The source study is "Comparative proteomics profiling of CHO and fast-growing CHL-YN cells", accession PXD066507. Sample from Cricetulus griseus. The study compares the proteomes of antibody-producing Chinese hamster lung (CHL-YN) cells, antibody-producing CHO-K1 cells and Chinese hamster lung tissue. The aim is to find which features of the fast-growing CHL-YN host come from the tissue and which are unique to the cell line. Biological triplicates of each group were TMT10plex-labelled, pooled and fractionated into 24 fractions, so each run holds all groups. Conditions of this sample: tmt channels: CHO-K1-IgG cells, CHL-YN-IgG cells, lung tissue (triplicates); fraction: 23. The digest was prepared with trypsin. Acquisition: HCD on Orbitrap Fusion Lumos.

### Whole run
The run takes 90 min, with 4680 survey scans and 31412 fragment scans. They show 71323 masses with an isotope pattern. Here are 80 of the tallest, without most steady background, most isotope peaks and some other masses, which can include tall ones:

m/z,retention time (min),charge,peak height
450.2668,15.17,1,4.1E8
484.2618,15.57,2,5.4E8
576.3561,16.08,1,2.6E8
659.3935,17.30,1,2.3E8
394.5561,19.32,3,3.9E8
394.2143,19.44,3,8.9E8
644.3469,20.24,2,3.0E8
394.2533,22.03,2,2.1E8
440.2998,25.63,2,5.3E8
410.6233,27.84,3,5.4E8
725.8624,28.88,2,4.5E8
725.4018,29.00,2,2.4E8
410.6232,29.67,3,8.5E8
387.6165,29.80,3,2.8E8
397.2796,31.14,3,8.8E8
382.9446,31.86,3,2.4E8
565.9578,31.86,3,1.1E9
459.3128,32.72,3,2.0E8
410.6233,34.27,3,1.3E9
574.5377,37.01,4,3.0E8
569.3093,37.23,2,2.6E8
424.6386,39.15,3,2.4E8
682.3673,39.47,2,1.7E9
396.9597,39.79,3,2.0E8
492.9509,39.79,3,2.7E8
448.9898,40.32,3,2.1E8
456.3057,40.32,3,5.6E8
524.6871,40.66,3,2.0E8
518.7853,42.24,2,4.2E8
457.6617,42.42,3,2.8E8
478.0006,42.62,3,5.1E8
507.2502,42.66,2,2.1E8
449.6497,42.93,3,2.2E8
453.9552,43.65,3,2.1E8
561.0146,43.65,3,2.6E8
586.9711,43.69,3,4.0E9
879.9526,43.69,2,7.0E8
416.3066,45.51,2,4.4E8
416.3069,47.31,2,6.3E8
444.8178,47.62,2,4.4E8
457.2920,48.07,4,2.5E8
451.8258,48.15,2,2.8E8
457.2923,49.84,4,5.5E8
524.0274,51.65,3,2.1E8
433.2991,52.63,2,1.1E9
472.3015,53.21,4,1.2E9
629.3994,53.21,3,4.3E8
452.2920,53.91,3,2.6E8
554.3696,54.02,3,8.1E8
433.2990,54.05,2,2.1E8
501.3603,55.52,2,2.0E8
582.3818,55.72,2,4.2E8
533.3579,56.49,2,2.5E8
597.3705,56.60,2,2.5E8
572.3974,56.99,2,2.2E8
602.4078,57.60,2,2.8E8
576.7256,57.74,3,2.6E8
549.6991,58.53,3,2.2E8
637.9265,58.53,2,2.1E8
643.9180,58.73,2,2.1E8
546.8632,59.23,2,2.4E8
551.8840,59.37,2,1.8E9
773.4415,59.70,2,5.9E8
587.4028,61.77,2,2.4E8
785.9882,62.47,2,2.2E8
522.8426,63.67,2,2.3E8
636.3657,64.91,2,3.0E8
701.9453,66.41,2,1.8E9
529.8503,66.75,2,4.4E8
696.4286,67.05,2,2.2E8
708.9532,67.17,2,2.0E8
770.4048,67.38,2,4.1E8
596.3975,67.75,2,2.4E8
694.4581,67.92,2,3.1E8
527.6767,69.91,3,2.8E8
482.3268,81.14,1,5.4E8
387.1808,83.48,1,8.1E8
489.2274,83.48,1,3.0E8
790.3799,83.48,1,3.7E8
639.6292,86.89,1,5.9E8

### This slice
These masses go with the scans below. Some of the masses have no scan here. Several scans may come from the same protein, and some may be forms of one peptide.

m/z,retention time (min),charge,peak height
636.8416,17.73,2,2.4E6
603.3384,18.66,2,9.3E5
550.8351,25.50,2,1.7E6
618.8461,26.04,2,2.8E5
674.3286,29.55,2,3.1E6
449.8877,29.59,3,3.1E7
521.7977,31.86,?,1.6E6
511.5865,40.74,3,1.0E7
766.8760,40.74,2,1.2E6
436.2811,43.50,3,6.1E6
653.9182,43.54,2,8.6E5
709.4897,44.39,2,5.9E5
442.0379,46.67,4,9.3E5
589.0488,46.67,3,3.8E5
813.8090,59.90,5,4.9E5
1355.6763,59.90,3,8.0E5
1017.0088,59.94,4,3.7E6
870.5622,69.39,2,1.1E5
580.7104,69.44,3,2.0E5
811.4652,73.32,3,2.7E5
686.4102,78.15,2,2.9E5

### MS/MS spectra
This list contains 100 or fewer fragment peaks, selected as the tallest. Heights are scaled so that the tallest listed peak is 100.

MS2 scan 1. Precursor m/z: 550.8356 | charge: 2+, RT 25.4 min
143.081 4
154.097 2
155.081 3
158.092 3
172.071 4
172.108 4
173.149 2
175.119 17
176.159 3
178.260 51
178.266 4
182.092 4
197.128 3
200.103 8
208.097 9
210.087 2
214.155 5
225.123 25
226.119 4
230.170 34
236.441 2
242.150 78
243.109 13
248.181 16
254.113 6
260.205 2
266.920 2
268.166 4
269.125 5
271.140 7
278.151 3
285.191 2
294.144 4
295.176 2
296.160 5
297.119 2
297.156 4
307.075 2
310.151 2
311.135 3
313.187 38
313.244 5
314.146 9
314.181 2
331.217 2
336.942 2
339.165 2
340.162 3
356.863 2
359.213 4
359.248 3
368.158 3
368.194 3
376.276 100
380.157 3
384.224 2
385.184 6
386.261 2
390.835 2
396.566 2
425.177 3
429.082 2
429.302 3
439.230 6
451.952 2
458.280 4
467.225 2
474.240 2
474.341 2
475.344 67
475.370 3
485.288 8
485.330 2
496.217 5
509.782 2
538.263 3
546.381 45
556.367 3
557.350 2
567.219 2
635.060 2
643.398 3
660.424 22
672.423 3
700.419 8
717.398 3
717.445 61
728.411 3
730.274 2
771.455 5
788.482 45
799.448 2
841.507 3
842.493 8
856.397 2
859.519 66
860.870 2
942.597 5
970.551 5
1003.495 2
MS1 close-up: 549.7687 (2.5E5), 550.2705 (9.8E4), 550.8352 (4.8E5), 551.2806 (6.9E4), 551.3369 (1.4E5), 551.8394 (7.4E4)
Annotation: 376.276: y1, 242.150: b2, 475.344: y2, 859.519: y7, 717.445: y5, 546.381: y3, 788.482: y6, 313.187: b3, 230.170: cleaved tag, 225.123: b2-NH3, 660.424: y4, 243.109: internal AGN, 314.146: internal AAGN, 200.103: internal QA, 700.419: y5-NH3, 842.493: y7-NH3, 271.140: internal QAA, 296.160: b3-NH3, 970.551: y8-NH3, 771.455: y6-NH3, 214.155: a2, 172.108: internal QA-CO, 143.081: internal AA, 172.071: internal GN, 643.398: y4-NH3, 538.263: b6-NH3, 359.248: y1-NH3, 295.176: b3-H2O, 384.224: b4, 285.191: a3
Best hit: LQAAGNAVK[+229.1629]
How sure: near certain, 99%
Protein: Talin 1 (Tln1, A0A8C2MVT2)

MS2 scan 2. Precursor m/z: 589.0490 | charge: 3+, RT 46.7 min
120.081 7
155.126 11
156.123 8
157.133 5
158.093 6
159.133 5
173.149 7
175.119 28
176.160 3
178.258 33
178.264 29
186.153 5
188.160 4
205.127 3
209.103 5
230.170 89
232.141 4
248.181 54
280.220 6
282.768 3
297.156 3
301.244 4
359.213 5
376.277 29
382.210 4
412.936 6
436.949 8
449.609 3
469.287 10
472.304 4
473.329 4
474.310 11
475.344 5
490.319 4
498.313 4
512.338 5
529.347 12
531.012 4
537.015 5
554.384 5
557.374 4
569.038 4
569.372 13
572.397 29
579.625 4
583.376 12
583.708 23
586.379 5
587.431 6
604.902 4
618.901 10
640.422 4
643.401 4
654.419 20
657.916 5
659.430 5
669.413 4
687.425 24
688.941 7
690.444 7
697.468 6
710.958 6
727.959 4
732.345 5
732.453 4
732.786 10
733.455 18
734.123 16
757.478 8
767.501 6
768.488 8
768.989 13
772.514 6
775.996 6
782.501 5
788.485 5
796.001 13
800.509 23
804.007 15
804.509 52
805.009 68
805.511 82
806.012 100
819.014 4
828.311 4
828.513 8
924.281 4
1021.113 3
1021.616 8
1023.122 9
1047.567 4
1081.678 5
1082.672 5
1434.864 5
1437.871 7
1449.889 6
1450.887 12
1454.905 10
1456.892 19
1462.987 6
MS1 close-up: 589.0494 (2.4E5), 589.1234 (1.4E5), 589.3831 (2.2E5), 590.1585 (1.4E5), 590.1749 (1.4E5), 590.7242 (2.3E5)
Annotation: 230.170: cleaved tag, 175.119: y1, 583.708: parent-NH3³⁺+i, 654.419: b5²⁺, 583.376: parent-NH3³⁺, 529.347: y5, 618.901: b4²⁺, 767.501: b7²⁺, 710.958: b6²⁺, 587.431: b1, 158.093: y1-NH3, 554.384: b3²⁺, 232.141: y2
Best hit: [+229.1629]-K[+229.1629]YK[+229.1629]EALLGR
How sure: very likely, 90%
Protein: Rho GDP-dissociation inhibitor 1 (Arhgdia, G3GXB0)

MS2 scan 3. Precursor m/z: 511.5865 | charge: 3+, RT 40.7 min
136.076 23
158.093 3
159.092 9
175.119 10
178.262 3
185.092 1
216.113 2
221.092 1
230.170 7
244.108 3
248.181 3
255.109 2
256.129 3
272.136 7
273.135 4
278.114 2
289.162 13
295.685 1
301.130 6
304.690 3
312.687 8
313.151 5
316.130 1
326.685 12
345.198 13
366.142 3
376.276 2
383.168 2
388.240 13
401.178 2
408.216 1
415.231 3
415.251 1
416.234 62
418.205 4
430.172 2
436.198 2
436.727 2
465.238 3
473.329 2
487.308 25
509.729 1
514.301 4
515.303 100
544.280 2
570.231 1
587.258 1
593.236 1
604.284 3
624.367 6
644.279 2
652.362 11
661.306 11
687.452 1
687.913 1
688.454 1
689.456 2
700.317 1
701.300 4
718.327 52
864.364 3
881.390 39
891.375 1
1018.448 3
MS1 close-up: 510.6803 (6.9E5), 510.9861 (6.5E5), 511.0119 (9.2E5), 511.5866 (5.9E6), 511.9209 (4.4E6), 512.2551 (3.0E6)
Annotation: 515.303: b3, 416.234: b2, 718.327: y6, 881.390: y7, 487.308: a3, 136.076: imm Y, 345.198: b1, 289.162: y2, 388.240: a2, 326.685: b4²⁺, 652.362: b4, 661.306: y5, 175.119: y1, 159.092: imm W, 272.136: y2-NH3, 230.170: cleaved tag, 624.367: a4, 301.130: internal HY, 701.300: y6-NH3, 273.135: internal HY-CO, 418.205: y3, 1018.448: y8, 864.364: y7-NH3, 604.284: y4, 158.093: y1-NH3, 465.238: b7²⁺, 244.108: internal GW, 430.172: internal WEN, 436.727: b6²⁺, 401.178: y3-NH3, 644.279: y5-NH3, 278.114: internal YGG, 216.113: internal GW-CO, 221.092: internal YG, 509.729: y8²⁺, 700.317: y6-H2O, 587.258: y4-NH3, 316.130: internal WE, 408.216: b5²⁺
Best hit: [+229.1629]-DAVHYGGWENR
How sure: near certain, 99%
Protein: Neutral alpha-glucosidase AB (Ganab, A0A8C2MU62)

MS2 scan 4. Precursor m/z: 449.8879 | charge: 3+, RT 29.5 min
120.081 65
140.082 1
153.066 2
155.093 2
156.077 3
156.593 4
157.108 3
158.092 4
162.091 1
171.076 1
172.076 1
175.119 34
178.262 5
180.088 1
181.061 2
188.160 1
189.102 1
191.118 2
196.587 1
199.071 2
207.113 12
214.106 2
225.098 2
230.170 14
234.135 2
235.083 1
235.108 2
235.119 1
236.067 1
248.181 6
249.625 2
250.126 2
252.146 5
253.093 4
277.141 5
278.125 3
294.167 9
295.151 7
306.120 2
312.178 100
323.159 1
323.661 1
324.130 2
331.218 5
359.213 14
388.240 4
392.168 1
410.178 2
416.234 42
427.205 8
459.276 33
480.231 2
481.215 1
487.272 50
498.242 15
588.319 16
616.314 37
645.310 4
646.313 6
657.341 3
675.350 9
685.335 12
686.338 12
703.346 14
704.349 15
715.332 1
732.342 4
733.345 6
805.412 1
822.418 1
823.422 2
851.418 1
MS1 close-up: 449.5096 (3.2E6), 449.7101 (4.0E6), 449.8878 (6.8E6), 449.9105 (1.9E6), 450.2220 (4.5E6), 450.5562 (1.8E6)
Annotation: 312.178: y2, 120.081: imm F, 487.272: b3, 416.234: b2, 616.314: b4, 175.119: y1, 459.276: a3, 588.319: a4, 498.242: y4, 230.170: cleaved tag, 359.213: b1, 703.346: b5, 207.113: internal SF-CO, 685.335: b5-H2O, 294.167: y2-H2O, 675.350: a5, 427.205: y3, 295.151: y2-NH3, 331.218: a1, 645.310: y5, 158.092: y1-NH3, 253.093: internal DH, 388.240: a2, 156.593: y2²⁺, 732.342: y6, 157.108: y1-H2O, 324.130: internal ADH, 410.178: y3-NH3, 235.108: internal SF, 225.098: internal DH-CO, 480.231: y4-H2O, 214.106: y3²⁺, 249.625: y4²⁺, 481.215: y4-NH3, 323.159: y5²⁺
Best hit: [+229.1629]-EGAESFADHR
How sure: near certain, 99%
Protein: Talin 1 (Tln1, A0A8C2MVT2)

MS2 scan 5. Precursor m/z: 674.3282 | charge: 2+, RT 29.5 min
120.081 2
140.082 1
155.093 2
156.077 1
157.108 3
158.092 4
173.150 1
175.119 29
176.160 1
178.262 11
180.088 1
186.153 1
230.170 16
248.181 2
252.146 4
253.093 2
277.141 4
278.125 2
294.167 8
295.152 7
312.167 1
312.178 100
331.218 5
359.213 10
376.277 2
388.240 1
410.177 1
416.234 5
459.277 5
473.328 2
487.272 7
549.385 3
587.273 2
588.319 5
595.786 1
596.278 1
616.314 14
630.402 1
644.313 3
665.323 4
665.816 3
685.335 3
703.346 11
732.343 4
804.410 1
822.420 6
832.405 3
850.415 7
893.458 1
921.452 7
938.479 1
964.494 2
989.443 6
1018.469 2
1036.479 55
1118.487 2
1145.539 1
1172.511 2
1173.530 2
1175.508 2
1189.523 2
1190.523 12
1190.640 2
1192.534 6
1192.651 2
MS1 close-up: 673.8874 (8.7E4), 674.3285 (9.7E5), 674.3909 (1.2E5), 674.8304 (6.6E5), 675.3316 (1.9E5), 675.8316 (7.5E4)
The same neutral mass as scan 4, in a different charge state and at about the same time. Recurring here: that scan's b1, b2, b3, b4, b5, y1, y2 and y6.
Annotation: 312.178: y2, 1036.479: b8, 175.119: y1, 230.170: cleaved tag, 616.314: b4, 703.346: b5, 359.213: b1, 294.167: y2-H2O, 921.452: b7, 850.415: b6, 487.272: b3, 295.152: y2-NH3, 822.420: a6, 989.443: y9, 416.234: b2, 331.218: a1, 459.277: a3, 588.319: a4, 665.323: parent-H2O²⁺, 158.092: y1-NH3, 732.343: y6, 685.335: b5-H2O, 665.816: parent-NH3²⁺, 832.405: b6-H2O, 157.108: y1-H2O, 1018.469: b8-H2O, 1173.530: b9, 253.093: internal DH, 587.273: b9²⁺, 120.081: imm F, 893.458: a7, 1145.539: a9, 388.240: a2, 410.177: y3-NH3
Best hit: [+229.1629]-EGAESFADHR
How sure: near certain, 99%
Protein: Talin 1 (Tln1, A0A8C2MVT2)

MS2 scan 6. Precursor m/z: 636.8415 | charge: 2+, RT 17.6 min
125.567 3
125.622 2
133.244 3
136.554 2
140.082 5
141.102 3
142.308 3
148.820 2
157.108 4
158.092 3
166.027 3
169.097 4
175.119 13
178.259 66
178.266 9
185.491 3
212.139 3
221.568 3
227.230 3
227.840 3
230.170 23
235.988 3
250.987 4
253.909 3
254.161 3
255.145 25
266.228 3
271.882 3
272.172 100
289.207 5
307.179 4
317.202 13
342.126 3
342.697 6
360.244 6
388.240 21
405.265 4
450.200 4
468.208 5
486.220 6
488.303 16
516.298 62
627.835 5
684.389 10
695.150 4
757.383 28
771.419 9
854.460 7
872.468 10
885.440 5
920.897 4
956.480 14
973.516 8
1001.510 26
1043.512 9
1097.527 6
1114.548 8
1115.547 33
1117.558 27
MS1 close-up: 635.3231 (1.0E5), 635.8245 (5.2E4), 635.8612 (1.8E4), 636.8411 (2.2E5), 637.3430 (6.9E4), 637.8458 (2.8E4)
Annotation: 272.172: y2, 516.298: b3, 757.383: y7, 1001.510: b8, 255.145: y2-NH3, 230.170: cleaved tag, 388.240: b2, 488.303: a3, 956.480: y9, 175.119: y1, 317.202: b1, 684.389: b5, 872.468: b7, 771.419: b6, 973.516: a8, 854.460: b7-H2O, 486.220: internal PASTE, 360.244: a2, 289.207: a1, 627.835: parent-H2O²⁺, 885.440: y8, 169.097: internal PA, 157.108: y1-H2O, 254.161: y2-H2O, 141.102: internal PA-CO, 158.092: y1-NH3
Best hit: [+229.1629]-SAQPASTEPR
How sure: near certain, 99%
Protein: Talin 1 (Tln1, A0A8C2MVT2)

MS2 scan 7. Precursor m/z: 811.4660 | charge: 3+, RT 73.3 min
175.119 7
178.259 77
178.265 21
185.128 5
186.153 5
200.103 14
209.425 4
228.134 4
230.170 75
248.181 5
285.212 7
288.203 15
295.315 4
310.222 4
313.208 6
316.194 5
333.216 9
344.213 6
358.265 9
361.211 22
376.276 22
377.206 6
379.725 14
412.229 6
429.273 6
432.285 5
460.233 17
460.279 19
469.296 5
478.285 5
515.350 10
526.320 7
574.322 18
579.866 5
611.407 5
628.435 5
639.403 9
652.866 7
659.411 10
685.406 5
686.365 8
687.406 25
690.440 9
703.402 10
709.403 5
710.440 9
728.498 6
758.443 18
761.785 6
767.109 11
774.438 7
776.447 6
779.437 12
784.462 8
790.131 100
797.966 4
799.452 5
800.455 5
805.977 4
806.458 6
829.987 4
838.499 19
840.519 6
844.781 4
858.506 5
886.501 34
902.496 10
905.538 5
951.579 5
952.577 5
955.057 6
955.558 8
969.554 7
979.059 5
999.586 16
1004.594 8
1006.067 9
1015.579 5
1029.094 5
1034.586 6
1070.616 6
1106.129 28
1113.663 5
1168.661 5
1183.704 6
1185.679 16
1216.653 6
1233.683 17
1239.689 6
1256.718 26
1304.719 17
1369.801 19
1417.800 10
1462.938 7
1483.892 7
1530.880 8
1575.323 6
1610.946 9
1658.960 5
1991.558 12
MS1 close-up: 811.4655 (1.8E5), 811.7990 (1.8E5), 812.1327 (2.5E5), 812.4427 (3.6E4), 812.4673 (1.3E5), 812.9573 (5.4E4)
Annotation: 790.131: parent-CH4SO³⁺, 230.170: cleaved tag, 376.276: y1, 838.499: b7-CH4SO, 1304.719: y9, 1233.683: y8, 1417.800: y10, 703.402: b5, 515.350: y2-NH3, 902.496: b7, 710.440: b6-CH4SO, 639.403: b5-CH4SO, 358.265: y1-H2O, 1530.880: y11, 526.320: b4-CH4SO, 774.438: b6, 652.866: y9²⁺, 1034.586: y6, 1216.653: y8-NH3, 377.206: b1, 952.577: b8-CH4SO+i, 709.403: y10²⁺, 628.435: y3-NH3, 951.579: b8-CH4SO, 1658.960: y12, 979.059: y16²⁺, 905.538: y5, 469.296: b3-CH4SO, 1015.579: b8
Best hit: [+229.1629]-M[+15.9949]VGGIAQIIAAQEEMLRK[+229.1629]
How sure: very likely, 85%
Protein: Talin 1 (Tln1, A0A8C2MVT2)

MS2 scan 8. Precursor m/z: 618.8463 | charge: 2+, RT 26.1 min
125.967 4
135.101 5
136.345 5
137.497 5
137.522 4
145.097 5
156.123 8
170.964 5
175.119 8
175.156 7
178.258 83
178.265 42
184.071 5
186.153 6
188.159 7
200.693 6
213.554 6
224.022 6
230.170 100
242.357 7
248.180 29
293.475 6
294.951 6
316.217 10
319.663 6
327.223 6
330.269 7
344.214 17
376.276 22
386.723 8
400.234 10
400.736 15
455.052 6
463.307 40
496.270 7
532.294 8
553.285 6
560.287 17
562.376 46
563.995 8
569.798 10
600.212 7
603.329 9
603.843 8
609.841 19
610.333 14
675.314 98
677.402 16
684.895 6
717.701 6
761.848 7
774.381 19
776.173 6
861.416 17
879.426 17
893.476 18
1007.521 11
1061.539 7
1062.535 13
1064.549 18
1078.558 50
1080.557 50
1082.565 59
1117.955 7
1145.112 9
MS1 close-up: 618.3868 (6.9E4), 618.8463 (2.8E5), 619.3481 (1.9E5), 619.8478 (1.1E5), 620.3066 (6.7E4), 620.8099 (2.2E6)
Annotation: 230.170: cleaved tag, 675.314: b4, 562.376: y3, 463.307: y2, 376.276: y1, 774.381: b5, 609.841: parent-H2O²⁺, 893.476: y6, 861.416: b6, 344.214: b1, 560.287: b3, 677.402: y4, 610.333: parent-NH3²⁺, 316.217: a1, 532.294: a3
Best hit: [+229.1629]-NSEDVSK[+229.1629]
How sure: near certain, 98%
Protein: Intermediate filament family orphan 2 (Iffo2, A0A8C2MNQ0)

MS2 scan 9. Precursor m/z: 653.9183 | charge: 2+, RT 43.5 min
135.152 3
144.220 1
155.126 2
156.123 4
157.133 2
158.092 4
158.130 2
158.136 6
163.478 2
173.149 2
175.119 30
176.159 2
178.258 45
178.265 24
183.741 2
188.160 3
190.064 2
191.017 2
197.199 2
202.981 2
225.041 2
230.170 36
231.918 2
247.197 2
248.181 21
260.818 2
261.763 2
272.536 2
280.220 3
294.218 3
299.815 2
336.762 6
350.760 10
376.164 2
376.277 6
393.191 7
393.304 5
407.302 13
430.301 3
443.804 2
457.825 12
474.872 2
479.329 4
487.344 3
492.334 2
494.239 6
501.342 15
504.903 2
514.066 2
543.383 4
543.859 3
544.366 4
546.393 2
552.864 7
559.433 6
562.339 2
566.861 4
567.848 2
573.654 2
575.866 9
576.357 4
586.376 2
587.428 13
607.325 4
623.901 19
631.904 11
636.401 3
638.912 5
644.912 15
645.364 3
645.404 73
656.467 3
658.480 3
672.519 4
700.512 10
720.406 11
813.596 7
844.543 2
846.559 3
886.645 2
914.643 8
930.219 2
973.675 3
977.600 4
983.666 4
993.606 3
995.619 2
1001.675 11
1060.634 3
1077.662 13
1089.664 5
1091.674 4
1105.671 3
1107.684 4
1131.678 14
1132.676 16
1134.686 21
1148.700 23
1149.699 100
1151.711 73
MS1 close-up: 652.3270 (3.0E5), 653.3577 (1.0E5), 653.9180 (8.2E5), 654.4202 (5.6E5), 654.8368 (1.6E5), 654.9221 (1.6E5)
Annotation: 645.404: parent-NH3²⁺, 230.170: cleaved tag, 175.119: y1, 644.912: parent-H2O²⁺, 501.342: b5²⁺, 587.428: b1, 457.825: b4²⁺, 1001.675: b5, 720.406: y6, 700.512: b2, 914.643: b4, 393.191: y3, 813.596: b3, 559.433: a1, 494.239: y4, 607.325: y5, 672.519: a2, 983.666: b5-H2O, 566.861: b6²⁺, 158.092: y1-NH3, 973.675: a5, 886.645: a4, 376.164: y3-NH3, 492.334: b5-H2O²⁺
Best hit: [+229.1629]-K[+229.1629]LITSMR
How sure: near certain, 99%
Protein: Talin 1 (Tln1, A0A8C2MVT2)

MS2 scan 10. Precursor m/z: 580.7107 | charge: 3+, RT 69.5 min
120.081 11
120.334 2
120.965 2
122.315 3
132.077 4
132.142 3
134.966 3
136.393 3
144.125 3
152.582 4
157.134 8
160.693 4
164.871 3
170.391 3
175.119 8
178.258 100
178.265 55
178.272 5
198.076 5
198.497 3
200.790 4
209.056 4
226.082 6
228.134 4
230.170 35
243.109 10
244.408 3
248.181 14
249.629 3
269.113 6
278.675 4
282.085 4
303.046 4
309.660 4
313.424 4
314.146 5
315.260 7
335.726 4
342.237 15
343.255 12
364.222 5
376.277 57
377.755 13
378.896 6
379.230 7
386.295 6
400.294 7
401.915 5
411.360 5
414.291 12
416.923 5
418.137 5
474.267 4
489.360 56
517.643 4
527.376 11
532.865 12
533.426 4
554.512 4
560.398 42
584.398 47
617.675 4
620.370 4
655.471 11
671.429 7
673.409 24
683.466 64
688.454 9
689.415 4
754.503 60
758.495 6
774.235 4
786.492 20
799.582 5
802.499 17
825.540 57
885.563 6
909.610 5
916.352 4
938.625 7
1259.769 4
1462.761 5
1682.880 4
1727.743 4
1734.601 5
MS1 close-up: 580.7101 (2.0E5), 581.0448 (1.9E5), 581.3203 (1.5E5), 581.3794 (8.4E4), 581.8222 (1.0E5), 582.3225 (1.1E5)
Annotation: 683.466: b5, 754.503: b6, 825.540: b7, 376.277: y1, 489.360: y2, 584.398: b4, 560.398: y3, 230.170: cleaved tag, 802.499: y5, 414.291: b2, 343.255: b1, 655.471: a5, 527.376: b3, 243.109: internal NQ, 688.454: y4, 315.260: a1, 938.625: b8, 671.429: y4-NH3, 386.295: a2, 314.146: internal NQA, 228.134: internal IN
Best hit: [+229.1629]-IALGVAAINQAIK[+229.1629]
How sure: near certain, 99%
Protein: Ras GTPase-activating-like protein IQGAP3 isoform X1 (Iqgap3, A0A9J7J4X4)

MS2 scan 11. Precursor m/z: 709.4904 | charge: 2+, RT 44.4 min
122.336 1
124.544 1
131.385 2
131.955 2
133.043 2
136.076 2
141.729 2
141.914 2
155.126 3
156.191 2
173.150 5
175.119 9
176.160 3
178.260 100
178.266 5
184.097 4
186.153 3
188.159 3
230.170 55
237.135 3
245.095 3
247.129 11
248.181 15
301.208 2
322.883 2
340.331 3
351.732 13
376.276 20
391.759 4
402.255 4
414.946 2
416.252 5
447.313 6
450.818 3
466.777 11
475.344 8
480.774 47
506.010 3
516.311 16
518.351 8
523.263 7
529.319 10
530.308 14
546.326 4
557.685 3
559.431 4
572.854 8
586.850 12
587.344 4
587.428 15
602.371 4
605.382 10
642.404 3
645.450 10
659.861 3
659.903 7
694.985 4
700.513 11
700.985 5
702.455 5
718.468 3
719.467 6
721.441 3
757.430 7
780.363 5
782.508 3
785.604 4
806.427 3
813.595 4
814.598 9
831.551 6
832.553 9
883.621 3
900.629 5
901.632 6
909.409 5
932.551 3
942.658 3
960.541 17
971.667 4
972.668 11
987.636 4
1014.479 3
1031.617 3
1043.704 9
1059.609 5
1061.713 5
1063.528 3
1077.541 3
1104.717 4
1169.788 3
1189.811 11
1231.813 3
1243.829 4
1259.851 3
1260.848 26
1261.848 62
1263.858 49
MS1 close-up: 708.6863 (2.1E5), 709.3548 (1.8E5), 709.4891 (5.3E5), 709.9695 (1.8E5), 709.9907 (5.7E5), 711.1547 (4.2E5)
Annotation: 230.170: cleaved tag, 376.276: y1, 587.428: b1, 700.513: b2, 605.382: y4, 518.351: y3, 831.551: y6, 901.632: b4+i, 447.313: y2, 900.629: b4, 785.604: a3, 559.431: a1, 971.667: b5, 813.595: b3, 718.468: y5, 450.818: b4²⁺
Best hit: [+229.1629]-K[+229.1629]LLSAAK[+229.1629]
How sure: very likely, 90%
Protein: Talin 1 (Tln1, A0A8C2MVT2)

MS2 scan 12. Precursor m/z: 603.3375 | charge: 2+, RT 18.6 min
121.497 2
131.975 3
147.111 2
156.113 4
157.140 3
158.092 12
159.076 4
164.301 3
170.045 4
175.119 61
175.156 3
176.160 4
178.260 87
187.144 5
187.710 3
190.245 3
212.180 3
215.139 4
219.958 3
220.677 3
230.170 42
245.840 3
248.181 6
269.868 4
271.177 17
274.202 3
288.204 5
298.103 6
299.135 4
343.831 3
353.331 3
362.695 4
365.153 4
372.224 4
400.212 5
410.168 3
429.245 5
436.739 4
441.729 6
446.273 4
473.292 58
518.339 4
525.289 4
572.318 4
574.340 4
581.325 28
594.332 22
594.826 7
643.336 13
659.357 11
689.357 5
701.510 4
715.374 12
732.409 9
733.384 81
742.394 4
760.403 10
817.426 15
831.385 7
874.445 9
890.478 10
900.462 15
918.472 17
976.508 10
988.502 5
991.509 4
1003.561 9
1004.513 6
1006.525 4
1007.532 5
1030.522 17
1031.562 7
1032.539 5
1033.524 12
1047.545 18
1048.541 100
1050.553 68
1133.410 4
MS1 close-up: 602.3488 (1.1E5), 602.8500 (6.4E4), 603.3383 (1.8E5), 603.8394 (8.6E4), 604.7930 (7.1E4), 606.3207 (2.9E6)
Annotation: 733.384: y7, 175.119: y1, 473.292: b2, 230.170: cleaved tag, 594.332: parent-H2O²⁺, 918.472: b7, 271.177: y2-NH3, 900.462: b7-H2O, 817.426: b6, 158.092: y1-NH3, 715.374: y7-H2O, 659.357: b4, 890.478: a7, 760.403: b5, 732.409: a5, 1003.561: a8, 1031.562: b8, 831.385: y8-NH3, 594.826: parent-NH3²⁺, 288.204: y2, 429.245: y4-NH3, 400.212: b6-H2O²⁺, 574.340: a3, 742.394: b5-H2O, 446.273: y4, 372.224: y3-NH3
Best hit: [+229.1629]-KDEGTGTLR
How sure: toss-up, 60%
Lower-ranked matches: K[+229.1629]DEGTGTLR [long shot, 15%]
Too few site-determining ions to place the modification firmly.
Protein: Talin 1 (Tln1, A0A8C2MVT2), if the peptide is right

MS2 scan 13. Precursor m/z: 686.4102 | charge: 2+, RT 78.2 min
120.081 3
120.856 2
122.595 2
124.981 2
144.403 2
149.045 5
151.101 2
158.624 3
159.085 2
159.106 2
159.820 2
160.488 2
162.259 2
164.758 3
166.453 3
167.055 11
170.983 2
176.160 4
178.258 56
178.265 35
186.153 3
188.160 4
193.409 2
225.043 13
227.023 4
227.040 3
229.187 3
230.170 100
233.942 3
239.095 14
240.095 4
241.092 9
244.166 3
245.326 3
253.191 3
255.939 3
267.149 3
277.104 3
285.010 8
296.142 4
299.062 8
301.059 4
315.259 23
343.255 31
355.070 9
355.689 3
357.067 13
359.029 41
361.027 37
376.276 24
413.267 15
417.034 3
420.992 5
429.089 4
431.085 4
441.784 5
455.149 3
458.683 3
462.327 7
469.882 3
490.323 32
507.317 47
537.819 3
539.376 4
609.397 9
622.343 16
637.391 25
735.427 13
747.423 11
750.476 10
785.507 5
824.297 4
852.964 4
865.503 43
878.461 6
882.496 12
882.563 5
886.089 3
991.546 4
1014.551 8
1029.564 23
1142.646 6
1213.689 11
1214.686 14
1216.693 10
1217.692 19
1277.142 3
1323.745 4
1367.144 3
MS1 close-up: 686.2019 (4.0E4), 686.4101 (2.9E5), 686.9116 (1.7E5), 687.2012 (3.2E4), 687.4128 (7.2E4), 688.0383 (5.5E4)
Annotation: 230.170: cleaved tag, 507.317: y2, 865.503: b5, 490.323: b2, 343.255: b1, 637.391: b3, 376.276: y1, 315.259: a1, 1029.564: y6, 622.343: y3, 735.427: y4, 882.496: y5, 750.476: b4, 609.397: a3, 462.327: a2, 120.081: imm F
Best hit: [+229.1629]-LFFLDMK[+229.1629]
How sure: near certain, 99%
Protein: long-chain-fatty-acid--CoA ligase (H671_1g2648, A0A061IIX3)

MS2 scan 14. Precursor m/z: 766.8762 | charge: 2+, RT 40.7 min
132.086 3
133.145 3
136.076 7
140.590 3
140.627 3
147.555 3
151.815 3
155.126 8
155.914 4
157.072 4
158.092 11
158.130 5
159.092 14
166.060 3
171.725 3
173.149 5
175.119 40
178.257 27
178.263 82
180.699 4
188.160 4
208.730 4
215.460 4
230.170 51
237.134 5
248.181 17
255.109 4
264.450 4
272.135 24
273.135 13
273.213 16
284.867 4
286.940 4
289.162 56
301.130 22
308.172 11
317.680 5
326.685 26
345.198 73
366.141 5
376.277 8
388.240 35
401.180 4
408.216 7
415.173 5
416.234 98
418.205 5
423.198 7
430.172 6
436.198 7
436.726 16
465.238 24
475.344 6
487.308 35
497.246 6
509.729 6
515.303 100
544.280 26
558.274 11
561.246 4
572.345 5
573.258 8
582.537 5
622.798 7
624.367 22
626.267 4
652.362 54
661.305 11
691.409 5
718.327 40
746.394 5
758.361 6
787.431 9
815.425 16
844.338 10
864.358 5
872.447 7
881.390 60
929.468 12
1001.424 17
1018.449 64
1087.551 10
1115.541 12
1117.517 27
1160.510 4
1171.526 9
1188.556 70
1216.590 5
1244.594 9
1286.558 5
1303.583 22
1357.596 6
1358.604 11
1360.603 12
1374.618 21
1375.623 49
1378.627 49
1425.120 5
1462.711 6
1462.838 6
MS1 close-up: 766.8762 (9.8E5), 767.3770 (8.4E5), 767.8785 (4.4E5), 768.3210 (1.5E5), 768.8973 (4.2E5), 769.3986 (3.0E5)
The same neutral mass as scan 3, in a different charge state and at about the same time. Shared peaks include scan 3's y1, y2, y3, y5, y6, y7, y8 and y8²⁺.
Annotation: 515.303: b3, 416.234: b2, 345.198: b1, 1188.556: y10, 1018.449: y8, 881.390: y7, 289.162: y2, 652.362: b4, 230.170: cleaved tag, 718.327: y6, 175.119: y1, 388.240: a2, 487.308: a3, 1117.517: y9, 465.238: b7²⁺, 272.135: y2-NH3, 301.130: internal HY, 624.367: a4, 1001.424: y8-NH3, 436.726: b6²⁺, 815.425: b5, 159.092: imm W, 273.135: internal HY-CO, 1115.541: b8, 929.468: b7, 558.274: b8²⁺, 661.305: y5, 158.092: y1-NH3, 308.172: internal AVH, 1087.551: a8, 787.431: a5, 1171.526: y10-NH3, 1244.594: b9, 622.798: b9²⁺, 872.447: b6, 136.076: imm Y, 408.216: b5²⁺, 509.729: y8²⁺, 430.172: internal WEN, 758.361: parent-NH3²⁺, 415.173: internal HYGG, 237.134: internal VH, 864.358: y7-NH3, 1216.590: a9, 418.205: y3, 401.180: y3-NH3
Best hit: [+229.1629]-DAVHYGGWENR
How sure: near certain, 99%
Protein: Neutral alpha-glucosidase AB (Ganab, A0A8C2MU62)

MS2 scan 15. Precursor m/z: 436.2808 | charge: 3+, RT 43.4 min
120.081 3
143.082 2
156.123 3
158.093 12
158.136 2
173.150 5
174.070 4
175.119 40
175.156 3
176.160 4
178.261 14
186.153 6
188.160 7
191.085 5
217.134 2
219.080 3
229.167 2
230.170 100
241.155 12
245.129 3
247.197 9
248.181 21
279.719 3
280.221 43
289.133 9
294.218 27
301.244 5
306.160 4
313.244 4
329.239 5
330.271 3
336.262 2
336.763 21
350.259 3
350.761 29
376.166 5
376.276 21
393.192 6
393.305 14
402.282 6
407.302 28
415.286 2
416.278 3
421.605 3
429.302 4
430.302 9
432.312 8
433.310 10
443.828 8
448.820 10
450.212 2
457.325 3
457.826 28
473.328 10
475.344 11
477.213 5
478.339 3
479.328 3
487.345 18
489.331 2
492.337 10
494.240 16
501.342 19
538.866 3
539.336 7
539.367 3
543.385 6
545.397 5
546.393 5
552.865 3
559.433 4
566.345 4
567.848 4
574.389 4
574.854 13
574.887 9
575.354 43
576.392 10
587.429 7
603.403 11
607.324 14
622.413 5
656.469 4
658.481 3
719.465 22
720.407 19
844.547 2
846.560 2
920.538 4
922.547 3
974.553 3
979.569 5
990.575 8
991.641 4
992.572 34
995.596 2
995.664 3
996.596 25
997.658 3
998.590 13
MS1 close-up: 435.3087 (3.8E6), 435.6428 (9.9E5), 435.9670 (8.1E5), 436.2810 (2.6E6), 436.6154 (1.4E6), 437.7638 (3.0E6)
The same neutral mass as scan 9, at another charge and at about the same time. Recurring here: scan 9's b1, b4²⁺, b5²⁺, y1, y3, y4, y5 and y6.
Annotation: 230.170: cleaved tag, 175.119: y1, 350.761: b2²⁺, 407.302: b3²⁺, 457.826: b4²⁺, 294.218: b1²⁺, 720.407: y6, 501.342: b5²⁺, 494.240: y4, 607.324: y5, 158.093: y1-NH3, 448.820: b4-H2O²⁺, 492.337: b5-H2O²⁺, 289.133: y2-NH3, 587.429: b1, 393.192: y3, 376.166: y3-NH3, 477.213: y4-NH3, 306.160: y2, 559.433: a1
Best hit: [+229.1629]-K[+229.1629]LITSMR
How sure: near certain, 99%
Protein: Talin 1 (Tln1, A0A8C2MVT2)

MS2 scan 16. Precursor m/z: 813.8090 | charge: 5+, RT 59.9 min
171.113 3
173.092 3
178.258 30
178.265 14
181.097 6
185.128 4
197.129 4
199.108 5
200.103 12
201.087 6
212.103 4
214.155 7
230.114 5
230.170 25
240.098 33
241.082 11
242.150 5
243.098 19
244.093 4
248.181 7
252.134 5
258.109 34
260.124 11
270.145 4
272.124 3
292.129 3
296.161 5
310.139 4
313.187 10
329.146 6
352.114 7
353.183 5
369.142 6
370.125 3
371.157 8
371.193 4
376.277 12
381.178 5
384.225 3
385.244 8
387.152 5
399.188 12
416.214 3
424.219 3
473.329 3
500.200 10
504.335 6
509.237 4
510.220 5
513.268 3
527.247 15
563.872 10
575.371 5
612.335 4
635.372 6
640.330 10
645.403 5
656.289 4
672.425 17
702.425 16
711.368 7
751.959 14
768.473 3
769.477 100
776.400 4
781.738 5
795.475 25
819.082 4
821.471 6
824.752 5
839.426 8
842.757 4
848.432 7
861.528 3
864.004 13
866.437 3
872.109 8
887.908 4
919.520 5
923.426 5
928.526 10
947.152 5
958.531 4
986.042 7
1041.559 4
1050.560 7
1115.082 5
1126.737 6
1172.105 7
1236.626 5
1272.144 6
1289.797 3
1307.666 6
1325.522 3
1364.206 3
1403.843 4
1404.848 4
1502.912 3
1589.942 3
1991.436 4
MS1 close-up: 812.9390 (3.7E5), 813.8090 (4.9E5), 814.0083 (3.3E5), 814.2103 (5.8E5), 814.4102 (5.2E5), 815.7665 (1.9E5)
Annotation: 769.477: y5, 258.109: internal EQ, 240.098: internal EQ-H2O, 795.475: y10²⁺, 230.170: cleaved tag, 243.098: b2, 672.425: y4, 702.425: y8²⁺, 527.247: internal PTAEQ, 751.959: y9²⁺, 864.004: y11²⁺, 376.277: y1, 399.188: internal EPTA, 200.103: internal AQ, 563.872: y6²⁺, 928.526: y12²⁺, 500.200: b4, 640.330: internal PTAEQL, 313.187: internal QLA, 872.109: y19³⁺, 385.244: y5²⁺, 371.157: b3, 1050.560: y14²⁺, 848.432: y18³⁺, 214.155: internal QL-CO, 1172.105: y16²⁺, 986.042: y13²⁺, 329.146: internal AEQ, 1307.666: y19²⁺, 635.372: internal NYK[+229.1629], 504.335: y2, 369.142: internal EQE-H2O, 201.087: internal AE, 1126.737: y6, 1272.144: y18²⁺, 181.097: internal PT-H2O, 575.371: y3, 1115.082: y15²⁺, 199.108: internal PT, 919.520: y12-H2O²⁺, 252.134: internal PTA-H2O, 242.150: internal QL, 387.152: internal EQE, 645.403: y7²⁺, 781.738: y16³⁺, 1236.626: y17²⁺, 353.183: internal EQL-H2O, 230.114: internal EQ-CO, 824.752: y17³⁺, 1404.848: y8+i, 1403.843: y8, 244.093: internal EN, 1041.559: y14-H2O²⁺, 185.128: internal LA, 270.145: internal PTA, 371.193: internal EQL, 171.113: internal PT-CO, 1502.912: y9, 384.225: internal AQIA, 1289.797: y7, 1589.942: y10, 173.092: internal TA, 272.124: internal AAE, 1364.206: y20²⁺
Best hit: [+42.0106]-AEQEPTAEQLAQIAAENEEDEHSVNYK[+229.1629]PPAQK[+229.1629]
How sure: near certain, 99%
Protein: Rho GDP-dissociation inhibitor 1 (Arhgdia, G3GXB0)

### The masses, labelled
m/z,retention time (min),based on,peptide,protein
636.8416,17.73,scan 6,[+229.1629]-SAQPASTEPR,Tln1
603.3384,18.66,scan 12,[+229.1629]-KDEGTGTLR (uncertain),"Tln1, if the peptide is right"
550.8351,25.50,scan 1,LQAAGNAVK[+229.1629],Tln1
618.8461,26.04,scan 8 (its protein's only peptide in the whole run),[+229.1629]-NSEDVSK[+229.1629],Iffo2 (rests on one peptide)
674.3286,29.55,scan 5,[+229.1629]-EGAESFADHR,Tln1
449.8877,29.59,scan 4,[+229.1629]-EGAESFADHR,Tln1
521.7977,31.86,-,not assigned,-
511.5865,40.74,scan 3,[+229.1629]-DAVHYGGWENR,Ganab
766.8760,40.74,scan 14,[+229.1629]-DAVHYGGWENR,Ganab
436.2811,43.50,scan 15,[+229.1629]-K[+229.1629]LITSMR,Tln1
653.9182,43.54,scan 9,[+229.1629]-K[+229.1629]LITSMR,Tln1
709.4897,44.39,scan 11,[+229.1629]-K[+229.1629]LLSAAK[+229.1629],Tln1
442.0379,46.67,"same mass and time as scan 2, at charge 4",[+229.1629]-K[+229.1629]YK[+229.1629]EALLGR,Arhgdia
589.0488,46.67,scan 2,[+229.1629]-K[+229.1629]YK[+229.1629]EALLGR,Arhgdia
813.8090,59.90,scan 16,[+42.0106]-AEQEPTAEQLAQIAAENEEDEHSVNYK[+229.1629]PPAQK[+229.1629],Arhgdia
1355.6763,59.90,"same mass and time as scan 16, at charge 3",[+42.0106]-AEQEPTAEQLAQIAAENEEDEHSVNYK[+229.1629]PPAQK[+229.1629],Arhgdia
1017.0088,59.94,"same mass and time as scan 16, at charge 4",[+42.0106]-AEQEPTAEQLAQIAAENEEDEHSVNYK[+229.1629]PPAQK[+229.1629],Arhgdia
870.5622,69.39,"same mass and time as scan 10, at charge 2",[+229.1629]-IALGVAAINQAIK[+229.1629],Iqgap3
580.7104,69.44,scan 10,[+229.1629]-IALGVAAINQAIK[+229.1629],Iqgap3
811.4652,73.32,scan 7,[+229.1629]-M[+15.9949]VGGIAQIIAAQEEMLRK[+229.1629],Tln1
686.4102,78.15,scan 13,[+229.1629]-LFFLDMK[+229.1629],long-chain-fatty-acid--CoA ligase (A0A061IIX3)

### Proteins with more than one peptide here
- Scans 1, 4, 5, 6, 7, 9, 11 and 15: 6 peptides of Talin 1 (Tln1, A0A8C2MVT2). These scans cover residues 625-634, 855-861, 1646-1652, 2007-2016, 2456-2464 and 2494-2511 of its 2541 residues. Scan 12 may belong here too.
- Scans 2 and 16: 2 peptides of Rho GDP-dissociation inhibitor 1 (Arhgdia, G3GXB0). These scans cover residues 2-33 and 50-58 of its 204 residues.